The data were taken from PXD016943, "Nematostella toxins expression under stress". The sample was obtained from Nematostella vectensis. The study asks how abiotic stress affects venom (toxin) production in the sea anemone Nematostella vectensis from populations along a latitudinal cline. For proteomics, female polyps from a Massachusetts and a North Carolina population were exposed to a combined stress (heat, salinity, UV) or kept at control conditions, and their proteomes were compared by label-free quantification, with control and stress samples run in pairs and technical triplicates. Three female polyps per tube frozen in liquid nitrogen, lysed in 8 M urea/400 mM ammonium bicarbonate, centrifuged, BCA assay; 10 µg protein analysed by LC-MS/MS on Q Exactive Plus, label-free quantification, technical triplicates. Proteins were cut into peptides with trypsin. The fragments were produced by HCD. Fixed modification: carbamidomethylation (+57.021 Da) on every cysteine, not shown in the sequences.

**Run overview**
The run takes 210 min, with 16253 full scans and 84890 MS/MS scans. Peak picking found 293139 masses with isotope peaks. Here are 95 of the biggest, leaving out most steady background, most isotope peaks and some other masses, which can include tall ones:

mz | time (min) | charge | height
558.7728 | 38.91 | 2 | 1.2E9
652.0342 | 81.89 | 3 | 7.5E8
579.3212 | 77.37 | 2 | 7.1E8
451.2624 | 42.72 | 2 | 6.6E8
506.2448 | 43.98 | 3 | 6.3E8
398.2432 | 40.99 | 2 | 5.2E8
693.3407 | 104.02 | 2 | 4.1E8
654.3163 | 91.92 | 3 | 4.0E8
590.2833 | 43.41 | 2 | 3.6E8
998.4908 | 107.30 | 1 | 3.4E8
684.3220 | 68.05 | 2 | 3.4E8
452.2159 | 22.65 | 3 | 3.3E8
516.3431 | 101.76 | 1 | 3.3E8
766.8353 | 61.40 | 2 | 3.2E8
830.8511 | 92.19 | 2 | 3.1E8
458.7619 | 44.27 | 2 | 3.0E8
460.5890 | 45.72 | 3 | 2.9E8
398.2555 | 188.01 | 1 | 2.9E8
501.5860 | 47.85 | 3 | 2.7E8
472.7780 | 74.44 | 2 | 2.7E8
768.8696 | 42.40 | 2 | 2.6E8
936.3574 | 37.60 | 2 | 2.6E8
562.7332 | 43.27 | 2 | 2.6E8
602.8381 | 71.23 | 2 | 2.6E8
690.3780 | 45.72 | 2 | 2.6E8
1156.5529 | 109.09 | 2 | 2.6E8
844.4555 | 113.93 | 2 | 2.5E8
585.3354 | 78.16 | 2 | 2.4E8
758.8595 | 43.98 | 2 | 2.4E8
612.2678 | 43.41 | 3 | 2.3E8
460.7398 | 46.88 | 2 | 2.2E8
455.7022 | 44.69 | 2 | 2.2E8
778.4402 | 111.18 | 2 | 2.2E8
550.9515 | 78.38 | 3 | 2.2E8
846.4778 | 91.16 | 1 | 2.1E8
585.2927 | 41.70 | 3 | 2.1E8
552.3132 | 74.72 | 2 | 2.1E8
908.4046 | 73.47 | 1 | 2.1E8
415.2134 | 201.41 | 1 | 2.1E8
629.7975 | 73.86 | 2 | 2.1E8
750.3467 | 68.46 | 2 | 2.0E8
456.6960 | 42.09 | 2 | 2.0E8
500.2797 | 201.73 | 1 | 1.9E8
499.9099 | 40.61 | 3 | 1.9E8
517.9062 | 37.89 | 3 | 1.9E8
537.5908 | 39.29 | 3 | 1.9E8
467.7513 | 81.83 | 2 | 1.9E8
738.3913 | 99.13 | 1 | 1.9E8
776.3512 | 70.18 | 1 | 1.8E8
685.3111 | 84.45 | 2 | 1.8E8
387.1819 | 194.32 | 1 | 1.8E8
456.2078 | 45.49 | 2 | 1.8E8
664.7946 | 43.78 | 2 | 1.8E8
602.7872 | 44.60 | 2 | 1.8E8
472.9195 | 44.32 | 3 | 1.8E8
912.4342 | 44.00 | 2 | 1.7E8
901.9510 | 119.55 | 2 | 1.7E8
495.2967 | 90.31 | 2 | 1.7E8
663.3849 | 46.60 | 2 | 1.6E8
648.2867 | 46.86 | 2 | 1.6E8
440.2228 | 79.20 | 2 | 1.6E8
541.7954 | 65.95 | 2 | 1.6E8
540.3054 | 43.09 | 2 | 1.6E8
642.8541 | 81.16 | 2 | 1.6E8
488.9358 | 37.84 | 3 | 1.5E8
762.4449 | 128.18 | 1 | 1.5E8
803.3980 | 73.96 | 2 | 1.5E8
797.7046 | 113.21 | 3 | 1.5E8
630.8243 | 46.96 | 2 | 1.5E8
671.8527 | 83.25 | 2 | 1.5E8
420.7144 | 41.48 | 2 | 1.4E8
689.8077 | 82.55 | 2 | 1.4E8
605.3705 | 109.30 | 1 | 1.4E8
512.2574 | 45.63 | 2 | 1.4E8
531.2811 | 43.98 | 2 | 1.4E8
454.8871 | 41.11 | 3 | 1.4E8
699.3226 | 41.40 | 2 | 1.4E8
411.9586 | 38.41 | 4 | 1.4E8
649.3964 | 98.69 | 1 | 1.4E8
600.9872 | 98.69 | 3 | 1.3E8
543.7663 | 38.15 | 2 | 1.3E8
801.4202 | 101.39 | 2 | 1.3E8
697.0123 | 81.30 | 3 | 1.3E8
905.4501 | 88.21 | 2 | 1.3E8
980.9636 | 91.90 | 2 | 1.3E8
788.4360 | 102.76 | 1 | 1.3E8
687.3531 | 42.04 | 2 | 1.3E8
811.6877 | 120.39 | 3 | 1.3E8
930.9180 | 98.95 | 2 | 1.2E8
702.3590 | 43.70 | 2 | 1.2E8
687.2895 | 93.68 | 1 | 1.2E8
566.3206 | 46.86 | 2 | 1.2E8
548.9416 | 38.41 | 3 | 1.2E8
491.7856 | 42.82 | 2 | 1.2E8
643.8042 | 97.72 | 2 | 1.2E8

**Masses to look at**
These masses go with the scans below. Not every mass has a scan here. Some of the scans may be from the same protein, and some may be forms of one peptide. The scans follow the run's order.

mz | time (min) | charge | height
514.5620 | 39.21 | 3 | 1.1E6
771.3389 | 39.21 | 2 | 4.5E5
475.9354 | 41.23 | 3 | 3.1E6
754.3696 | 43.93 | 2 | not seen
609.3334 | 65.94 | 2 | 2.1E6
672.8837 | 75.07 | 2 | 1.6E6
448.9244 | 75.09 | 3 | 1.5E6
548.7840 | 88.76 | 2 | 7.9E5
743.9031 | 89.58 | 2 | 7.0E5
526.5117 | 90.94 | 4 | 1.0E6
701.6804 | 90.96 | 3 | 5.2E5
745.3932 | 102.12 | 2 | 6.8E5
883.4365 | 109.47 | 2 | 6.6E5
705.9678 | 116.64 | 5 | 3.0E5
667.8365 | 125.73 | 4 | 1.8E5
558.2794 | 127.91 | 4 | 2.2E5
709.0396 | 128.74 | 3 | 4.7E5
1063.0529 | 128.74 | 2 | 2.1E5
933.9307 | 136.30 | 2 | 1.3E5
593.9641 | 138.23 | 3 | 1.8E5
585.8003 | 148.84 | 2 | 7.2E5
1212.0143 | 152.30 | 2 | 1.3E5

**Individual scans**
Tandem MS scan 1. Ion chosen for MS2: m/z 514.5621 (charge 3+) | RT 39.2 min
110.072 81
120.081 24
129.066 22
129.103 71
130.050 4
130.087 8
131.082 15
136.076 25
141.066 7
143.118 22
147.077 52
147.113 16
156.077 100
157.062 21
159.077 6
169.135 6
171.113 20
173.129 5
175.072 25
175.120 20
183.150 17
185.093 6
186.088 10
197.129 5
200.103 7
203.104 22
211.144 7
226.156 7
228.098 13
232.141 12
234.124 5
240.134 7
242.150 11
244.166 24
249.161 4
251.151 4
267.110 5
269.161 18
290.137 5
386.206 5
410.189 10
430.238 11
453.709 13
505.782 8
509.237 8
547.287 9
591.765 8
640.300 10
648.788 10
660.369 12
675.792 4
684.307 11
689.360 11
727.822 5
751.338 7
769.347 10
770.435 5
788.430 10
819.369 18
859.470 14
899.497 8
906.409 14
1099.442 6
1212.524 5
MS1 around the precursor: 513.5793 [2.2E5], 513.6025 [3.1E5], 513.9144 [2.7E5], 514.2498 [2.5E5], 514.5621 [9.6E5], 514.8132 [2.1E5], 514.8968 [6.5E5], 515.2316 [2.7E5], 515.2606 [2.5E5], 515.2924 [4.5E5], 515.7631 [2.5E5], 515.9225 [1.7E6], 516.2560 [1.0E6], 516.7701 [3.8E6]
Possible sequences:
#1 SSANFEHENQELH (99%)
From: CEP250 coiled coil domain-containing protein (NEMVEDRAFT_v1g165346, A7S1K9)
Labelled peaks: imm. H (110.072) | imm. F (120.081) | internal SA-CO (131.082) | internal SA-H2O (141.066) | a2 (147.077) | y1 (156.077) | b2-H2O (157.062) | internal SA (159.077) | b2 (175.072) | internal AN (186.088) | b3-H2O (228.098) | y2-H2O (251.151) | internal EH (267.110) | y2 (269.161) | y7^2 (453.709) | y4-NH3 (509.237) | y9^2 (591.765) | y10^2 (648.788) | y11-NH3^2 (675.792) | y11^2 (684.307) | y12^2 (727.822) | y6-H2O (751.338) | y6 (769.347) | y7 (906.409)

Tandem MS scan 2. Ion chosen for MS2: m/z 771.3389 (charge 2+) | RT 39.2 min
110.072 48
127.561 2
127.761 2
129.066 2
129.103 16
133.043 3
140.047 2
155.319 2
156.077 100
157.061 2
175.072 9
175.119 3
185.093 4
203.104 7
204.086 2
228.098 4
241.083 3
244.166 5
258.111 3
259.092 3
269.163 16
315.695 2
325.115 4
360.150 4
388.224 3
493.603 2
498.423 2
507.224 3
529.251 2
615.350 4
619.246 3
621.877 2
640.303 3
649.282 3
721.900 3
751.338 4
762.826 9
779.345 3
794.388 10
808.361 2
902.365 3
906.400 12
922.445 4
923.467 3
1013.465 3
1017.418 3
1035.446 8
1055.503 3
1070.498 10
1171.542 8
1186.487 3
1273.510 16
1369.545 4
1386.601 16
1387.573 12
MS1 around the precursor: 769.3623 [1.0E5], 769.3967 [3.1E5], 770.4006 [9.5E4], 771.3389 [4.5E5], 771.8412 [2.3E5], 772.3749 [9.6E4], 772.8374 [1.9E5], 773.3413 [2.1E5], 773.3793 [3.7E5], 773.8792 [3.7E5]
The same neutral mass as scan 1, at another charge and at about the same time. Shared peaks include that scan's b2, y1, y2 and y7.
Possible sequences:
#1 SSANFEHENQELH (99%)
From: CEP250 coiled coil domain-containing protein (NEMVEDRAFT_v1g165346, A7S1K9)
Labelled peaks: imm. H (110.072) | y1 (156.077) | b2-H2O (157.061) | b2 (175.072) | b3-H2O (228.098) | y2 (269.163) | b4 (360.150) | b5 (507.224) | b6-NH3 (619.246) | y5 (640.303) | y6-H2O (751.338) | p-NH3^2 (762.826) | b8 (902.365) | y7 (906.400) | y8-H2O (1017.418) | y8 (1035.446) | b11 (1273.510) | b12-NH3 (1369.545) | b12 (1386.601)

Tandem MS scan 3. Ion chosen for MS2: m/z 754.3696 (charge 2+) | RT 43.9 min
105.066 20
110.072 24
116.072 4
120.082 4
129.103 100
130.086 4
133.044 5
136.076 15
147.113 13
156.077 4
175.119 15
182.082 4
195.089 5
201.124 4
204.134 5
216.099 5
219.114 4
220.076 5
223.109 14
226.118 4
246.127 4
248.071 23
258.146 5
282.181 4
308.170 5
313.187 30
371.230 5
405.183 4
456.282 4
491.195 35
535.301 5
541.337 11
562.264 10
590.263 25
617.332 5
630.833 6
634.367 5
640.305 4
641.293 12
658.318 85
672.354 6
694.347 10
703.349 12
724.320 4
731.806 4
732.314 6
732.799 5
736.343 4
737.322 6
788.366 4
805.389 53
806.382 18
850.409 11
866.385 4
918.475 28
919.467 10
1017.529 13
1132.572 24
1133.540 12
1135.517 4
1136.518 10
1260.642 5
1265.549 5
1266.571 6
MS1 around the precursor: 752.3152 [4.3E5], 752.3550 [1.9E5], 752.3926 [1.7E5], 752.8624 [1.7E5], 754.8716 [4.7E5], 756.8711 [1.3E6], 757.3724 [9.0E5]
Possible sequences:
#1 SCKDVIFPGNNEK (99%)
From: SSD domain-containing protein (NEMVEDRAFT_v1g99833, A7S0G1)
Labelled peaks: imm. F (120.082) | y1-H2O (129.103) | y1-NH3 (130.086) | imm. C(cam) (133.044) | y1 (147.113) | a2 (220.076) | b2 (248.071) | y2-H2O (258.146) | internal KDVI (456.282) | b4 (491.195) | a5 (562.264) | b5 (590.263) | y11^2 (630.833) | y6-H2O (640.305) | y6-NH3 (641.293) | y6 (658.318) | b6 (703.349) | y7-NH3 (788.366) | y7 (805.389) | b7 (850.409) | y8 (918.475) | y9 (1017.529) | y10 (1132.572) | y11 (1260.642)

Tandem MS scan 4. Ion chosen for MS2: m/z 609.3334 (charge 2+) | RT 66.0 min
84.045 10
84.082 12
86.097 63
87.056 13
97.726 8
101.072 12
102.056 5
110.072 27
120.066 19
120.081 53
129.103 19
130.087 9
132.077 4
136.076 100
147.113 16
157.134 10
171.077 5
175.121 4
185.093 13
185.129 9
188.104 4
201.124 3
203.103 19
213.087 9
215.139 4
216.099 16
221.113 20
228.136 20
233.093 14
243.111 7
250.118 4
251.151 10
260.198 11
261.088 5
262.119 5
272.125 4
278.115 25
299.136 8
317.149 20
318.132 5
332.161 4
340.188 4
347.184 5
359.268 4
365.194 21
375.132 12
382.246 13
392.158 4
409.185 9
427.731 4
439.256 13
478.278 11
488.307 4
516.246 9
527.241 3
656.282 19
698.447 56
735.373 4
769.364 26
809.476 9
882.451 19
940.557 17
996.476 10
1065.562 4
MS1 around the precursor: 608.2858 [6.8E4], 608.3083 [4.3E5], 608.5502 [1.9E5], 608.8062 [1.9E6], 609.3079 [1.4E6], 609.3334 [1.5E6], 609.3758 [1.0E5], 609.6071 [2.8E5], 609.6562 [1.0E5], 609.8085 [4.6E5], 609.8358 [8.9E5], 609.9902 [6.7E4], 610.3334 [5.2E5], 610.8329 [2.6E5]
Possible sequences:
#1 YNNQPIEVLK (99%)
From: Bleomycin hydrolase (NEMVEDRAFT_v1g86594, A7RM23)
Labelled peaks: imm. E-H2O (84.045) | imm. K-NH3 (84.082) | imm. L/I (86.097) | imm. N (87.056) | imm. Q (101.072) | imm. E (102.056) | y1-H2O (129.103) | y1-NH3 (130.087) | imm. Y (136.076) | y1 (147.113) | a2 (250.118) | y2 (260.198) | b2-NH3 (261.088) | b2 (278.115) | internal PIE (340.188) | y3 (359.268) | b3-NH3 (375.132) | b3 (392.158) | internal PIEV (439.256) | y4 (488.307) | y6 (698.447) | y7-NH3 (809.476) | y8 (940.557)

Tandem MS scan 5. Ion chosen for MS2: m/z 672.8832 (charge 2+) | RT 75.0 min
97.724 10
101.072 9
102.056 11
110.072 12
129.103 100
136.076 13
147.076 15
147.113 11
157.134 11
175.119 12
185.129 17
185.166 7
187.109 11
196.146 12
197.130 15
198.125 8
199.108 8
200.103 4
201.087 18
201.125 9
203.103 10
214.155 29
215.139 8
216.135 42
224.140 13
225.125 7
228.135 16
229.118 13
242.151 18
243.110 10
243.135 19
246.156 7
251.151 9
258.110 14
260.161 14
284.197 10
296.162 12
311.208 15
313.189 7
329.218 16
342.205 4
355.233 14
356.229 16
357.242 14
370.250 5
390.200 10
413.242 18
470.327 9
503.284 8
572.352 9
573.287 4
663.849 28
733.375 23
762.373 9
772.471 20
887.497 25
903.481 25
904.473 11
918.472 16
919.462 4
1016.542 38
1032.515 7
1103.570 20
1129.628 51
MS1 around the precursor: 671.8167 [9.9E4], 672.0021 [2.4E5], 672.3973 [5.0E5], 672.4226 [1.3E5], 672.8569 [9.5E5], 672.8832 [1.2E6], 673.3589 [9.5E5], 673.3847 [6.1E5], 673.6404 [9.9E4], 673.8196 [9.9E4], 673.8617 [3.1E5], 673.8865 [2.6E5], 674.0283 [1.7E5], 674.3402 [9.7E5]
Possible sequences:
#1 SKLEDSLNIVAR (99%)
From: CEP250 coiled coil domain-containing protein (NEMVEDRAFT_v1g165346, A7S1K9)
Labelled peaks: imm. E (102.056) | y1 (175.119) | b2-H2O (198.125) | b2-NH3 (199.108) | b2 (216.135) | y2 (246.156) | internal IVA (284.197) | b3-H2O (311.208) | b3 (329.218) | y5 (572.352) | b5 (573.287) | y7 (772.471) | y8 (887.497) | y9 (1016.542) | y10 (1129.628)
Likely co-fragmented peptide: QLAEGLTELNEK/2 at m/z 672.86, with y1 (147.113) | b2 (242.151) | b3 (313.189) | y3 (390.200) | y4 (503.284) | y6 (733.375) | y8 (903.481)

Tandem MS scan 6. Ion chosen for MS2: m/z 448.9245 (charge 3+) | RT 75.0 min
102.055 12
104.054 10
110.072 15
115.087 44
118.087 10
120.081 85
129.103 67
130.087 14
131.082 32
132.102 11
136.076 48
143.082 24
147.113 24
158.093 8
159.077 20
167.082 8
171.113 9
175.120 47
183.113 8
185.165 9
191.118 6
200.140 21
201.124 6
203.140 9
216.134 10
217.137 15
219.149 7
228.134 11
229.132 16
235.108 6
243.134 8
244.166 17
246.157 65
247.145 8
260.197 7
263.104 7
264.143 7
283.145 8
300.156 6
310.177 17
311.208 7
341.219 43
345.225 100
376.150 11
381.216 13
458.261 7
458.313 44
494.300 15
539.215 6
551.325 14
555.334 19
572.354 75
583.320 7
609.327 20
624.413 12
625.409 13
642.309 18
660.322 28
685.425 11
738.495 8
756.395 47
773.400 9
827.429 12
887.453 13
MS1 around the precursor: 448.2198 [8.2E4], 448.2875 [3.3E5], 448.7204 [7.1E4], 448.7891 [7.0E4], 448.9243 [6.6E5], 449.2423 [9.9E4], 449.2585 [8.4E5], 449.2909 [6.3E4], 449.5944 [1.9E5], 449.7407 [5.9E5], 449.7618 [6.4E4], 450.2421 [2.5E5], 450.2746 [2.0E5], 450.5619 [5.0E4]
The same neutral mass as scan 5, at another charge and at about the same time. Shared peaks include that scan's b2, y1, y2 and y5.
Possible sequences:
#1 SKLEDSLNIVAR (99%)
From: CEP250 coiled coil domain-containing protein (NEMVEDRAFT_v1g165346, A7S1K9)
Labelled peaks: imm. E (102.055) | y1-NH3 (158.093) | y1 (175.120) | b2 (216.134) | y2-NH3 (229.132) | y2 (246.157) | b3-H2O (311.208) | internal LNI (341.219) | y3 (345.225) | b4 (458.261) | y4 (458.313) | y5-NH3 (555.334) | y5 (572.354) | b6-H2O (642.309) | b6 (660.322) | b7 (773.400) | b8 (887.453)

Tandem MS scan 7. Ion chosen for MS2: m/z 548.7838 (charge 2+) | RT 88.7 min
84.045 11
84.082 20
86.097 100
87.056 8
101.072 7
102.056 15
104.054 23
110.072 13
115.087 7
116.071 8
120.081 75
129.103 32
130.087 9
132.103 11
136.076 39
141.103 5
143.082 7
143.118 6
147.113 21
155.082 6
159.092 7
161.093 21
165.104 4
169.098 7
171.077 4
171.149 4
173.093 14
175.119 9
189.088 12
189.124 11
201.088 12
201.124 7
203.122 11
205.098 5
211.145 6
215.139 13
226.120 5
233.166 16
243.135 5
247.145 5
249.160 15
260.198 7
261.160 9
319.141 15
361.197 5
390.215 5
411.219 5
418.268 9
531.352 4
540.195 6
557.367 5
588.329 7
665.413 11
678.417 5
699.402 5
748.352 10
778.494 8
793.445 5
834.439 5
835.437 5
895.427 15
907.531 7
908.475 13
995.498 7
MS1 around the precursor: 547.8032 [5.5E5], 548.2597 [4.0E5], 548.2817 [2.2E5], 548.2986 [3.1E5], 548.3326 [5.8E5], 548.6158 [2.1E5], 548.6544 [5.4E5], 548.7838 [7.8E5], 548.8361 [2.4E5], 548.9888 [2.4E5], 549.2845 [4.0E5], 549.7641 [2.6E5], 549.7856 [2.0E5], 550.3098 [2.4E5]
Possible sequences:
#1 TSDDFISALK (99%)
From: SSD domain-containing protein (NEMVEDRAFT_v1g99833, A7S0G1)
Labelled peaks: imm. K-NH3 (84.082) | imm. L/I (86.097) | imm. F (120.081) | y1-H2O (129.103) | y1-NH3 (130.087) | y1 (147.113) | a2 (161.093) | b2-H2O (171.077) | b2 (189.088) | y2 (260.198) | y4 (418.268) | y5 (531.352) | y6 (678.417) | y7 (793.445) | y8 (908.475) | y9 (995.498)

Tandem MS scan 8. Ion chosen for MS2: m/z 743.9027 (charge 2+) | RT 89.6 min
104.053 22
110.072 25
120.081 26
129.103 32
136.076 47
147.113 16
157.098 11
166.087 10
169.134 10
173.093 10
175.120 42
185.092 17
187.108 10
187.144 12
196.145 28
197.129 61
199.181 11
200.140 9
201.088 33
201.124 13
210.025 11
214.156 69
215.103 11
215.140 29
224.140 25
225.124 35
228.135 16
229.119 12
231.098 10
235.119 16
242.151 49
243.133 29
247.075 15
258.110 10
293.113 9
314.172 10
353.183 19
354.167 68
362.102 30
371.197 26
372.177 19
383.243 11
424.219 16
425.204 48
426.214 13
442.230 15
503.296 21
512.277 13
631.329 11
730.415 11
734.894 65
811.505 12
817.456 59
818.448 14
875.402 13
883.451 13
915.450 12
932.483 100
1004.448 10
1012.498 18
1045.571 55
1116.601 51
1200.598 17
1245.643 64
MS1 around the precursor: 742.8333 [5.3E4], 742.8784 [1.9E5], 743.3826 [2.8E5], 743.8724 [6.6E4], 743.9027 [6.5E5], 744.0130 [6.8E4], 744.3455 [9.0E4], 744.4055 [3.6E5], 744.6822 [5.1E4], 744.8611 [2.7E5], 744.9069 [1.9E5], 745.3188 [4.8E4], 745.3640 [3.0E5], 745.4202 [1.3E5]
Possible sequences:
#1 QLEALDSNLNTLR (99%)
From: SSD domain-containing protein (NEMVEDRAFT_v1g99833, A7S0G1)
Labelled peaks: internal EA-CO (173.093) | y1 (175.120) | internal TL-CO (187.144) | internal TL-H2O (197.129) | internal NL-CO (200.140) | internal EA (201.088) | internal LD-CO (201.124) | a2 (214.156) | internal TL (215.140) | b2-H2O (224.140) | b2-NH3 (225.124) | internal NL (228.135) | internal LD (229.119) | b2 (242.151) | internal LE (243.133) | internal LEA (314.172) | b3-H2O (353.183) | b3-NH3 (354.167) | b3 (371.197) | b4-H2O (424.219) | b4-NH3 (425.204) | b4 (442.230) | y4 (503.296) | y6 (730.415) | p-H2O^2 (734.894) | y7 (817.456) | y8-NH3 (915.450) | y8 (932.483) | y9 (1045.571) | y10 (1116.601) | y11 (1245.643)

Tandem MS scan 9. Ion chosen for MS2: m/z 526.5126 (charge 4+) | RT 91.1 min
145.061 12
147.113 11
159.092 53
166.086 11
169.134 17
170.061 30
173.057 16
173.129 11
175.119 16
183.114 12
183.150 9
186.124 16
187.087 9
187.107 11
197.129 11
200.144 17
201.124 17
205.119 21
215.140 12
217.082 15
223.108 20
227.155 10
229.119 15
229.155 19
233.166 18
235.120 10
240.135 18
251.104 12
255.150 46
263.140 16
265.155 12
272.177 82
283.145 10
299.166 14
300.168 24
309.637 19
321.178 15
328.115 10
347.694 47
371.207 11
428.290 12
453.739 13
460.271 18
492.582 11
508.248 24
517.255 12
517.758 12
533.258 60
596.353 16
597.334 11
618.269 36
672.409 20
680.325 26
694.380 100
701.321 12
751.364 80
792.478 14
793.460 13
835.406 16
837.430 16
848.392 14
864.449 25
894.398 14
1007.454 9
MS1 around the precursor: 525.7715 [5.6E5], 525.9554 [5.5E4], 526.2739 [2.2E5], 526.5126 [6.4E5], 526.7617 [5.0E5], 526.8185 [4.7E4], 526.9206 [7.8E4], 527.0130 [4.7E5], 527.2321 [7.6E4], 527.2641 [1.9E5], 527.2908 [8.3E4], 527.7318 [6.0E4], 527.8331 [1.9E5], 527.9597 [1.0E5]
Possible sequences:
#1 DGLENVHGEEVMVPHWVR (90%)
From: Carboxypeptidase Q (NEMVEDRAFT_v1g186283, A7S6G6)
Labelled peaks: a2 (145.061) | imm. W (159.092) | b2 (173.057) | y1 (175.119) | y6^3 (265.155) | y4^2 (299.166) | y5^2 (347.694) | y3 (460.271) | y12^3 (492.582) | y4 (597.334) | y5 (694.380) | y6 (793.460)

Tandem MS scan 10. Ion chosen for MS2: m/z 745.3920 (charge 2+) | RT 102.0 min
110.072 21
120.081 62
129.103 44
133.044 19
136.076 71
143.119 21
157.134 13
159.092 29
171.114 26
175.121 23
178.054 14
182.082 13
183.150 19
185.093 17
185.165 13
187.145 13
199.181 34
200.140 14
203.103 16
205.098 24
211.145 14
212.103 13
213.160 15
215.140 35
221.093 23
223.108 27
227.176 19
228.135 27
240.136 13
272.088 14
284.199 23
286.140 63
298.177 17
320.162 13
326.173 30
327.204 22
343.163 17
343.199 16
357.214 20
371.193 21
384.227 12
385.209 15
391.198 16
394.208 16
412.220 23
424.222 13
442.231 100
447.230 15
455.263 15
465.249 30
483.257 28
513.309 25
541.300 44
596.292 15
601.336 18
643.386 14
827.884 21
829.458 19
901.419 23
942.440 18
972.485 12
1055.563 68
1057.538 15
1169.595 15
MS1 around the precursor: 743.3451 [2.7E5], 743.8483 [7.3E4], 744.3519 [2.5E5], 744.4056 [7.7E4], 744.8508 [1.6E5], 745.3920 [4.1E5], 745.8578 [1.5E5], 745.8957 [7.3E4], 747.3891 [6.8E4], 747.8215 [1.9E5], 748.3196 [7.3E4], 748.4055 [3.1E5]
Possible sequences:
#1 YGVNPEWLQINR with an M+1 precursor (99%)
From: DNA helicase (NEMVEDRAFT_v1g229706, A7S9J4)
Labelled peaks: imm. Y (136.076) | imm. W (159.092) | y1 (175.121) | b2 (221.093) | b3 (320.162) | y5 (643.386) | y6 (829.458) | b8-NH3 (942.440) | y8 (1055.563) | y9 (1169.595)

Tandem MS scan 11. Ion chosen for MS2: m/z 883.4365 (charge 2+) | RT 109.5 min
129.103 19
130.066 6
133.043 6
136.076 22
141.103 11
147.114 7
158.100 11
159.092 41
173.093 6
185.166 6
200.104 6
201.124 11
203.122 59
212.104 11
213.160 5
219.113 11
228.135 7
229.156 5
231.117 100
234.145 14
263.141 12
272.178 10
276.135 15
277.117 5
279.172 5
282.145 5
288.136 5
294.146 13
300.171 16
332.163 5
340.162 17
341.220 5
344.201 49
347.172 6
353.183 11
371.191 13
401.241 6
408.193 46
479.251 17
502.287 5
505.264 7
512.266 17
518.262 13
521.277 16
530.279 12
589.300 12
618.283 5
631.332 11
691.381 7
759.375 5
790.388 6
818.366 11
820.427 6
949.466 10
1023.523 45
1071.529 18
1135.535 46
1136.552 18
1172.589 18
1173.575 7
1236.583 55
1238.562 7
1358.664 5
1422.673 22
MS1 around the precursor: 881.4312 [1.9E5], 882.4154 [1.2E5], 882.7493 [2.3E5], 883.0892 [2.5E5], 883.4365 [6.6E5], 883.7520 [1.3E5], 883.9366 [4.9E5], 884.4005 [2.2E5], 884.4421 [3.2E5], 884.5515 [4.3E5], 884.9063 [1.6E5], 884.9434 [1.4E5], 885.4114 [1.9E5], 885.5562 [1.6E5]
Possible sequences:
#1 MVLWTGEEEGLIGGM[+15.9949]K (99%)
From: Carboxypeptidase Q (NEMVEDRAFT_v1g186283, A7S6G6)
Labelled peaks: y1-H2O (129.103) | y1 (147.114) | imm. W (159.092) | internal VL-CO (185.166) | a2 (203.122) | internal VL (213.160) | internal IGG (228.135) | b2 (231.117) | internal LW-CO (272.178) | y2-NH3 (277.117) | internal WT (288.136) | y2 (294.146) | internal LW (300.171) | internal GLIG (341.220) | b3 (344.201) | y4 (408.193) | a4 (502.287) | b4-H2O (512.266) | y5 (521.277) | b4 (530.279) | b5 (631.332) | y7 (691.381) | y14-H2O^2 (759.375) | y8 (820.427) | y9 (949.466) | y11-CH4SO (1071.529) | y11 (1135.535) | y12-CH4SO (1172.589) | y12 (1236.583) | b12 (1358.664) | y13 (1422.673)

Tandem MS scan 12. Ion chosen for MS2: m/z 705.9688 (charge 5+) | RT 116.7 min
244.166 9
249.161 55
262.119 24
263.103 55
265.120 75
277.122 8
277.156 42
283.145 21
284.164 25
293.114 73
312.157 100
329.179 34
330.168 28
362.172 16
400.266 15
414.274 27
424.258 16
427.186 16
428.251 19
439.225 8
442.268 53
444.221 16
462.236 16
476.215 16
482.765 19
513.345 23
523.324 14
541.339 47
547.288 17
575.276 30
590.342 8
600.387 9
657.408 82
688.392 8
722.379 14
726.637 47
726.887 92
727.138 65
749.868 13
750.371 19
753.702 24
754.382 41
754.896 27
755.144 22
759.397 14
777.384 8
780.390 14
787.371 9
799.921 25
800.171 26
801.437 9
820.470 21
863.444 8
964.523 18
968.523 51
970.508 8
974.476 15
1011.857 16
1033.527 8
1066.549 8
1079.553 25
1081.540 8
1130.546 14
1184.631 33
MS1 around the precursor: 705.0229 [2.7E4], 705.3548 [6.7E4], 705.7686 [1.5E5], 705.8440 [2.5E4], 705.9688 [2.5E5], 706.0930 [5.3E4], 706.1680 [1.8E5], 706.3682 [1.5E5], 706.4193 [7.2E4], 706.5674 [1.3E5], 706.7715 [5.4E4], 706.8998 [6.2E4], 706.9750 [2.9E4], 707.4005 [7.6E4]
Possible sequences:
#1 DTIYEPTVLDRESQKLEESLVDGSYGSIRPK with an M+1 precursor (90%)
From: CEP250 coiled coil domain-containing protein (NEMVEDRAFT_v1g165346, A7S1K9)
Labelled peaks: y2 (244.166) | b3-H2O (312.157) | b3 (330.168) | y3 (400.266) | y9^2 (482.765) | y4 (513.345) | y5 (600.387) | y6 (657.408) | y7 (820.470) | y9 (964.523) | y26^3 (968.523) | y10 (1079.553)

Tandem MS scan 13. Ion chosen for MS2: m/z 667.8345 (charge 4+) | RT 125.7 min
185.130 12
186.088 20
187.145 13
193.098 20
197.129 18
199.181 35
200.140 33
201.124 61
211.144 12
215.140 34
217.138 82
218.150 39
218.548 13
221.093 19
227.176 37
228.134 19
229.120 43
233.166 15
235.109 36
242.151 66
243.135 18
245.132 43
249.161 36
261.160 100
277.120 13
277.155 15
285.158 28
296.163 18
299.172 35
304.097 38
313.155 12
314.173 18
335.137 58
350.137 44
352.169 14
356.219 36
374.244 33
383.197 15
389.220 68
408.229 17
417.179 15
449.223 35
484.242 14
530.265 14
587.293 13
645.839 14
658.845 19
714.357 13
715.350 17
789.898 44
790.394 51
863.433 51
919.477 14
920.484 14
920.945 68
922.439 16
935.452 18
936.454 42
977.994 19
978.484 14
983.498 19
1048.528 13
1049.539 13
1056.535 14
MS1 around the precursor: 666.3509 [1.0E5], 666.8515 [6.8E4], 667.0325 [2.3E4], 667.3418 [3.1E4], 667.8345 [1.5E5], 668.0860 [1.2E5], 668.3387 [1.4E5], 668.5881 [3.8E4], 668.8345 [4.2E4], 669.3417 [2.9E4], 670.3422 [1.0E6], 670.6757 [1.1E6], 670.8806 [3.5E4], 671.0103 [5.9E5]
Possible sequences:
#1 LMGDLGQIDFFDFHLKDEESIAK (99%)
From: NADH dehydrogenase [ubiquinone] 1 alpha subcomplex subunit 9, mitochondrial (NEMVEDRAFT_v1g246453, A7SNV3)
Labelled peaks: y2-H2O (200.140) | y2-NH3 (201.124) | a2 (217.138) | y2 (218.150) | b2 (245.132) | internal LGQ (299.172) | internal MGD (304.097) | b4 (417.179) | b5 (530.265) | b6 (587.293) | y11^2 (658.845) | b7 (715.350) | y13^2 (789.898) | y13^2 13C (790.394) | y14^2 (863.433) | y8 (919.477) | y8 13C (920.484) | y15^2 (920.945)

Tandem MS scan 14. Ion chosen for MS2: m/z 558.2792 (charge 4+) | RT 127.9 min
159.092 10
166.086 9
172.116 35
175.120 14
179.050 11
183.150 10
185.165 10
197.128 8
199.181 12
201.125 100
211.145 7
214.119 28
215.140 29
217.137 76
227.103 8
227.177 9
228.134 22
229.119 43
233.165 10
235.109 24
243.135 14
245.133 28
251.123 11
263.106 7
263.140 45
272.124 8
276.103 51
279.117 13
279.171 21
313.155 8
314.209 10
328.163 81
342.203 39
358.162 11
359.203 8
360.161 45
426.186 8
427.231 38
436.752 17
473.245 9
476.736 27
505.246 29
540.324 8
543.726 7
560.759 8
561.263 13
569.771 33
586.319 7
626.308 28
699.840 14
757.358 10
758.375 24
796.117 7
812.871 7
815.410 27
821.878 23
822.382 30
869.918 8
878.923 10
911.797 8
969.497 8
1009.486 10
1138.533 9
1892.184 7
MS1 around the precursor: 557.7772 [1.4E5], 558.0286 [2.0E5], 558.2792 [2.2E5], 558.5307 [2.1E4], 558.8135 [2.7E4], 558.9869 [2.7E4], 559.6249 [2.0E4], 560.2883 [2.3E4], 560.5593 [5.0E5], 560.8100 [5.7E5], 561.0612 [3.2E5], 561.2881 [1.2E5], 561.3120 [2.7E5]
Possible sequences:
#1 MLDLLEDFLEGHGYKYER with an M+2 precursor (99%)
From: DNA helicase (NEMVEDRAFT_v1g229706, A7S9J4)
Labelled peaks: y1 (175.120) | a2 (217.137) | b2 (245.133) | internal LDL (342.203) | internal LED (358.162) | b3 (360.161) | b4 (473.245) | y7^2 (476.736) | y8^2 (505.246) | y9-H2O^2 (560.759) | y9-NH3^2 (561.263) | y9^2 (569.771) | b5 (586.319) | y10^2 (626.308) | y11^2 (699.840) | y12^2 (757.358) | y5 (758.375) | y13-H2O^2 (812.871) | y6 (815.410) | y13^2 (821.878) | y13^2 13C (822.382) | y14-NH3^2 (869.918) | y8 (1009.486) | y9 (1138.533)

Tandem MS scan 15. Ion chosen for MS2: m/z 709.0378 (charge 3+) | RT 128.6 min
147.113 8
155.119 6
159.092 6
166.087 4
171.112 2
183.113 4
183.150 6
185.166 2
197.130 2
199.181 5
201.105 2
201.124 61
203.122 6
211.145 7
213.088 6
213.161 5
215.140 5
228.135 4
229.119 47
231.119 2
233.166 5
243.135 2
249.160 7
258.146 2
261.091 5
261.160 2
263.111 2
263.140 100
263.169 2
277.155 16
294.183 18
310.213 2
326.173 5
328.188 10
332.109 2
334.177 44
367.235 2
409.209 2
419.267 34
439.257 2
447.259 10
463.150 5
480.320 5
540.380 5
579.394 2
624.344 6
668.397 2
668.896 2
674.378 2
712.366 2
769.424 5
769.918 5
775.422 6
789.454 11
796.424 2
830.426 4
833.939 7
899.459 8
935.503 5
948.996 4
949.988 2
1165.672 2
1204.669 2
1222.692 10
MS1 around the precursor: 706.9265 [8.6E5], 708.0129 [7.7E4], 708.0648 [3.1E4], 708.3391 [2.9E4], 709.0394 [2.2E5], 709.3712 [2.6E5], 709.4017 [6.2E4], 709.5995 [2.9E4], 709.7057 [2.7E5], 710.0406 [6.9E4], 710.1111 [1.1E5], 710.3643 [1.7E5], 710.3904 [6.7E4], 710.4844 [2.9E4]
Possible sequences:
#1 DLVMESDIGTFKPLGLDFK (99%)
From: Carboxypeptidase Q (NEMVEDRAFT_v1g186283, A7S6G6)
Labelled peaks: y1 (147.113) | a2 (201.124) | b2 (229.119) | y2-NH3 (277.155) | y2 (294.183) | b3 (328.188) | internal ESD (332.109) | y3 (409.209) | internal MESD (463.150) | y12^2 (668.397) | y12^2 13C (668.896) | y6-H2O (674.378) | y14^2 (769.424) | y7 (789.454) | y15^2 (833.939) | y16^2 (899.459) | y17^2 (948.996) | y10 (1165.672) | y11-H2O (1204.669) | y11 (1222.692)

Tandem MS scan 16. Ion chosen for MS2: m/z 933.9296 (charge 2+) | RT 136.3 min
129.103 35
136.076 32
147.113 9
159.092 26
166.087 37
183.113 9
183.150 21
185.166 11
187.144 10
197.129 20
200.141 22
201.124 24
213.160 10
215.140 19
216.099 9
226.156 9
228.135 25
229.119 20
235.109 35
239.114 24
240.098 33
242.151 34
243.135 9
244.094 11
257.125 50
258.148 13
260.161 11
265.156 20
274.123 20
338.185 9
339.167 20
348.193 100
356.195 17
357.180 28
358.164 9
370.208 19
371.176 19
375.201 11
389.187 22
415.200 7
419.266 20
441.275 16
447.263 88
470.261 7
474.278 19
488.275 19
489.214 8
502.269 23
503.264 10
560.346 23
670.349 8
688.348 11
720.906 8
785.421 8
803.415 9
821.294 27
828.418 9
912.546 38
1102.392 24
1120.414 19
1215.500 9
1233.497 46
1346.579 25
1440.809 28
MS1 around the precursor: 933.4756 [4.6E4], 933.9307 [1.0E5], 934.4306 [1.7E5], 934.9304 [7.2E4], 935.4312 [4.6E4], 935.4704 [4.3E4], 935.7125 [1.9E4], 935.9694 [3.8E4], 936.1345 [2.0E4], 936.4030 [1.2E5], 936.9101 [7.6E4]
Possible sequences:
#1 ICGSAGCDPDSLIQQVF (99%)
From: SSD domain-containing protein (NEMVEDRAFT_v1g99833, A7S0G1)
Labelled peaks: y1 (166.087) | y2 (265.156) | b2 (274.123) | b5 (489.214) | y4-H2O (503.264) | b8 (821.294) | b11-H2O (1102.392) | b11 (1120.414) | b12 (1233.497) | b13 (1346.579)

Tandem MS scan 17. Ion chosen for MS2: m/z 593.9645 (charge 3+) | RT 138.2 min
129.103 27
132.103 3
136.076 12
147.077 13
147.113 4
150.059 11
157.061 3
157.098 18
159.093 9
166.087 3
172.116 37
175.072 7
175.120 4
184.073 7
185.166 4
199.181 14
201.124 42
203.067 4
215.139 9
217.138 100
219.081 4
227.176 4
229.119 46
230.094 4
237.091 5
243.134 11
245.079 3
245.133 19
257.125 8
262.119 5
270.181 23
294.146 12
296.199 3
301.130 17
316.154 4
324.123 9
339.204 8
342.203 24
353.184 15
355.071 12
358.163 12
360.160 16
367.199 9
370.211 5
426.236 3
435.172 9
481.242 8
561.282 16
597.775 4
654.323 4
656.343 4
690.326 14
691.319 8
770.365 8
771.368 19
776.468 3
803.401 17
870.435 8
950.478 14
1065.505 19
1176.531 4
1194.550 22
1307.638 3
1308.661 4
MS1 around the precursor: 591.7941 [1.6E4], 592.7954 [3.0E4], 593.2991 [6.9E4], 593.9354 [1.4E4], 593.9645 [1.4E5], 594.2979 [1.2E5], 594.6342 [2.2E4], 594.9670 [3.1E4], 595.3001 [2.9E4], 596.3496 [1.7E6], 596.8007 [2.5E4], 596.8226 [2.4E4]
Possible sequences:
#1 MLDLLEDFLEGHGYK (99%)
From: DNA helicase (NEMVEDRAFT_v1g229706, A7S9J4)
Labelled peaks: y1-H2O (129.103) | imm. Y (136.076) | y2-NH3^2 (147.077) | y1 (147.113) | a2 (217.138) | b2 (245.133) | internal LDL (342.203) | internal LED (358.163) | b3 (360.160) | y3 (367.199) | y5 (561.282) | y10^2 (597.775) | y11^2 (654.323) | y6 (690.326) | y7 (803.401) | y8 (950.478) | y9 (1065.505) | y10-H2O (1176.531) | y10 (1194.550) | y11 (1307.638)

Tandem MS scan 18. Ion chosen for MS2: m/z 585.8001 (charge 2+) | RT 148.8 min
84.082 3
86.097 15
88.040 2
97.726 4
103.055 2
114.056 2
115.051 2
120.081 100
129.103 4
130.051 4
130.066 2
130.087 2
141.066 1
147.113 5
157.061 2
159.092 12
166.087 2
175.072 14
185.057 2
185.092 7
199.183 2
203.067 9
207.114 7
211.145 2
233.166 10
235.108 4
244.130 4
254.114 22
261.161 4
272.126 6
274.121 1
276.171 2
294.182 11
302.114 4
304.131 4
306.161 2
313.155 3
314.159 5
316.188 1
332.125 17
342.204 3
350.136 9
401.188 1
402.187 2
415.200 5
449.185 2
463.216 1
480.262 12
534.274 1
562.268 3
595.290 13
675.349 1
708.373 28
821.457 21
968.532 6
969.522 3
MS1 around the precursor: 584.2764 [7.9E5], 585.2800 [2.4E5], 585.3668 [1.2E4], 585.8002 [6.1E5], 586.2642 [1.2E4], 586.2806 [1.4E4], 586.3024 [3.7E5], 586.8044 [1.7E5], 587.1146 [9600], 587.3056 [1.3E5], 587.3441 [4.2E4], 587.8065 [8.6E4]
Possible sequences:
#1 DSFLLDWFK (99%)
From: SSD domain-containing protein (NEMVEDRAFT_v1g99833, A7S0G1)
Labelled peaks: imm. K-NH3 (84.082) | imm. L/I (86.097) | a1 (88.040) | imm. F (120.081) | y1-H2O (129.103) | y1-NH3 (130.087) | y1 (147.113) | imm. W (159.092) | a2 (175.072) | b2-H2O (185.057) | b2 (203.067) | internal SF-CO (207.114) | internal FL-CO (233.166) | internal SF (235.108) | internal FL (261.161) | internal DW-CO (274.121) | y2-H2O (276.171) | y2 (294.182) | internal DW (302.114) | b3-H2O (332.125) | internal LLD (342.204) | b3 (350.136) | internal LDW (415.200) | internal DWF (449.185) | b4 (463.216) | y3 (480.262) | internal LDWF (562.268) | y4 (595.290) | y5 (708.373) | y6 (821.457) | y7 (968.532)

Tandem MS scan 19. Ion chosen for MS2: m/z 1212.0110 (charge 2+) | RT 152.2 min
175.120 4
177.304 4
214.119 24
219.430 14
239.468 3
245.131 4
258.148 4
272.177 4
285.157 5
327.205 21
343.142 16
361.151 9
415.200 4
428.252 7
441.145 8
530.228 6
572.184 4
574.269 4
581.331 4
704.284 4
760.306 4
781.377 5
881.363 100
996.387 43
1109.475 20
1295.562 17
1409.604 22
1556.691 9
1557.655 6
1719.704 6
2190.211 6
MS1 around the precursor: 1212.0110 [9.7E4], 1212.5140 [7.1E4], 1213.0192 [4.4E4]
Possible sequences:
#1 SSWLDDYFNWIDPSTTCCR (99%)
From: SSD domain-containing protein (NEMVEDRAFT_v1g99833, A7S0G1)
Labelled peaks: y1 (175.120) | b3-H2O (343.142) | b3 (361.151) | internal WLD (415.200) | internal WLDD (530.228) | b6 (704.284) | y7 (881.363) | y8 (996.387) | y9 (1109.475) | y10 (1295.562) | y11 (1409.604) | y12 (1556.691) | y13 (1719.704)

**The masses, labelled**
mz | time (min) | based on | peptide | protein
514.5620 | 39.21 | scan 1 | SSANFEHENQELH | CEP250 coiled coil domain-containing protein (A7S1K9)
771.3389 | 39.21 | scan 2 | SSANFEHENQELH | CEP250 coiled coil domain-containing protein (A7S1K9)
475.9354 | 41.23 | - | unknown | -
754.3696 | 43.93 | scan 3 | SCKDVIFPGNNEK | SSD domain-containing protein (A7S0G1)
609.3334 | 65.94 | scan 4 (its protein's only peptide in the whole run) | YNNQPIEVLK | Bleomycin hydrolase (A7RM23) (rests on one peptide)
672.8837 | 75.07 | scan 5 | SKLEDSLNIVAR | CEP250 coiled coil domain-containing protein (A7S1K9)
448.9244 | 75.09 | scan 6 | SKLEDSLNIVAR | CEP250 coiled coil domain-containing protein (A7S1K9)
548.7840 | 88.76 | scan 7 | TSDDFISALK | SSD domain-containing protein (A7S0G1)
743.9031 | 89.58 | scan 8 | QLEALDSNLNTLR | SSD domain-containing protein (A7S0G1)
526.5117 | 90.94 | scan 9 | DGLENVHGEEVMVPHWVR | Carboxypeptidase Q (A7S6G6)
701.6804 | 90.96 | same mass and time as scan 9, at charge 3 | DGLENVHGEEVMVPHWVR | Carboxypeptidase Q (A7S6G6)
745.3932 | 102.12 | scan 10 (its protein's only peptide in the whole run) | YGVNPEWLQINR with an M+1 precursor | DNA helicase (A7S9J4) (rests on one peptide)
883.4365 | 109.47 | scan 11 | MVLWTGEEEGLIGGM[+15.9949]K | Carboxypeptidase Q (A7S6G6)
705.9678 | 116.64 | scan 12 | DTIYEPTVLDRESQKLEESLVDGSYGSIRPK with an M+1 precursor | CEP250 coiled coil domain-containing protein (A7S1K9)
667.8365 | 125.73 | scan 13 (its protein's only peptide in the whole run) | LMGDLGQIDFFDFHLKDEESIAK | NADH dehydrogenase [ubiquinone] 1 alpha subcomplex subunit 9, mitochondrial (A7SNV3) (rests on one peptide)
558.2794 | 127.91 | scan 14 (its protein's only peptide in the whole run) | MLDLLEDFLEGHGYKYER with an M+2 precursor | DNA helicase (A7S9J4) (rests on one peptide)
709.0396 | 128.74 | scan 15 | DLVMESDIGTFKPLGLDFK | Carboxypeptidase Q (A7S6G6)
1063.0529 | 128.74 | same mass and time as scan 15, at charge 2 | DLVMESDIGTFKPLGLDFK | Carboxypeptidase Q (A7S6G6)
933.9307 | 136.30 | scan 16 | ICGSAGCDPDSLIQQVF | SSD domain-containing protein (A7S0G1)
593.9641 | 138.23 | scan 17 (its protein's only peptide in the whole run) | MLDLLEDFLEGHGYK | DNA helicase (A7S9J4) (rests on one peptide)
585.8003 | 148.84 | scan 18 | DSFLLDWFK | SSD domain-containing protein (A7S0G1)
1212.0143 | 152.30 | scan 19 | SSWLDDYFNWIDPSTTCCR | SSD domain-containing protein (A7S0G1)

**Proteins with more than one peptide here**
- Scans 1, 2, 5, 6 and 12: 3 peptides of CEP250 coiled coil domain-containing protein (NEMVEDRAFT_v1g165346, A7S1K9). These scans cover residues 412-424 and 525-567 of its 586 residues.
- Scans 3, 7, 8, 16, 18 and 19: 6 peptides of SSD domain-containing protein (NEMVEDRAFT_v1g99833, A7S0G1). These scans cover residues 55-67, 131-143, 859-867, 898-914, 930-948 and 1050-1059 of its 1277 residues.
- Scans 9, 11 and 15: 3 peptides of Carboxypeptidase Q (NEMVEDRAFT_v1g186283, A7S6G6). These scans cover residues 109-126, 341-356 and 369-387 of its 482 residues.
- Scans 10, 14 and 17: 3 peptides of DNA helicase (NEMVEDRAFT_v1g229706, A7S9J4). These scans cover residues 185-196 and 609-626 of its 824 residues.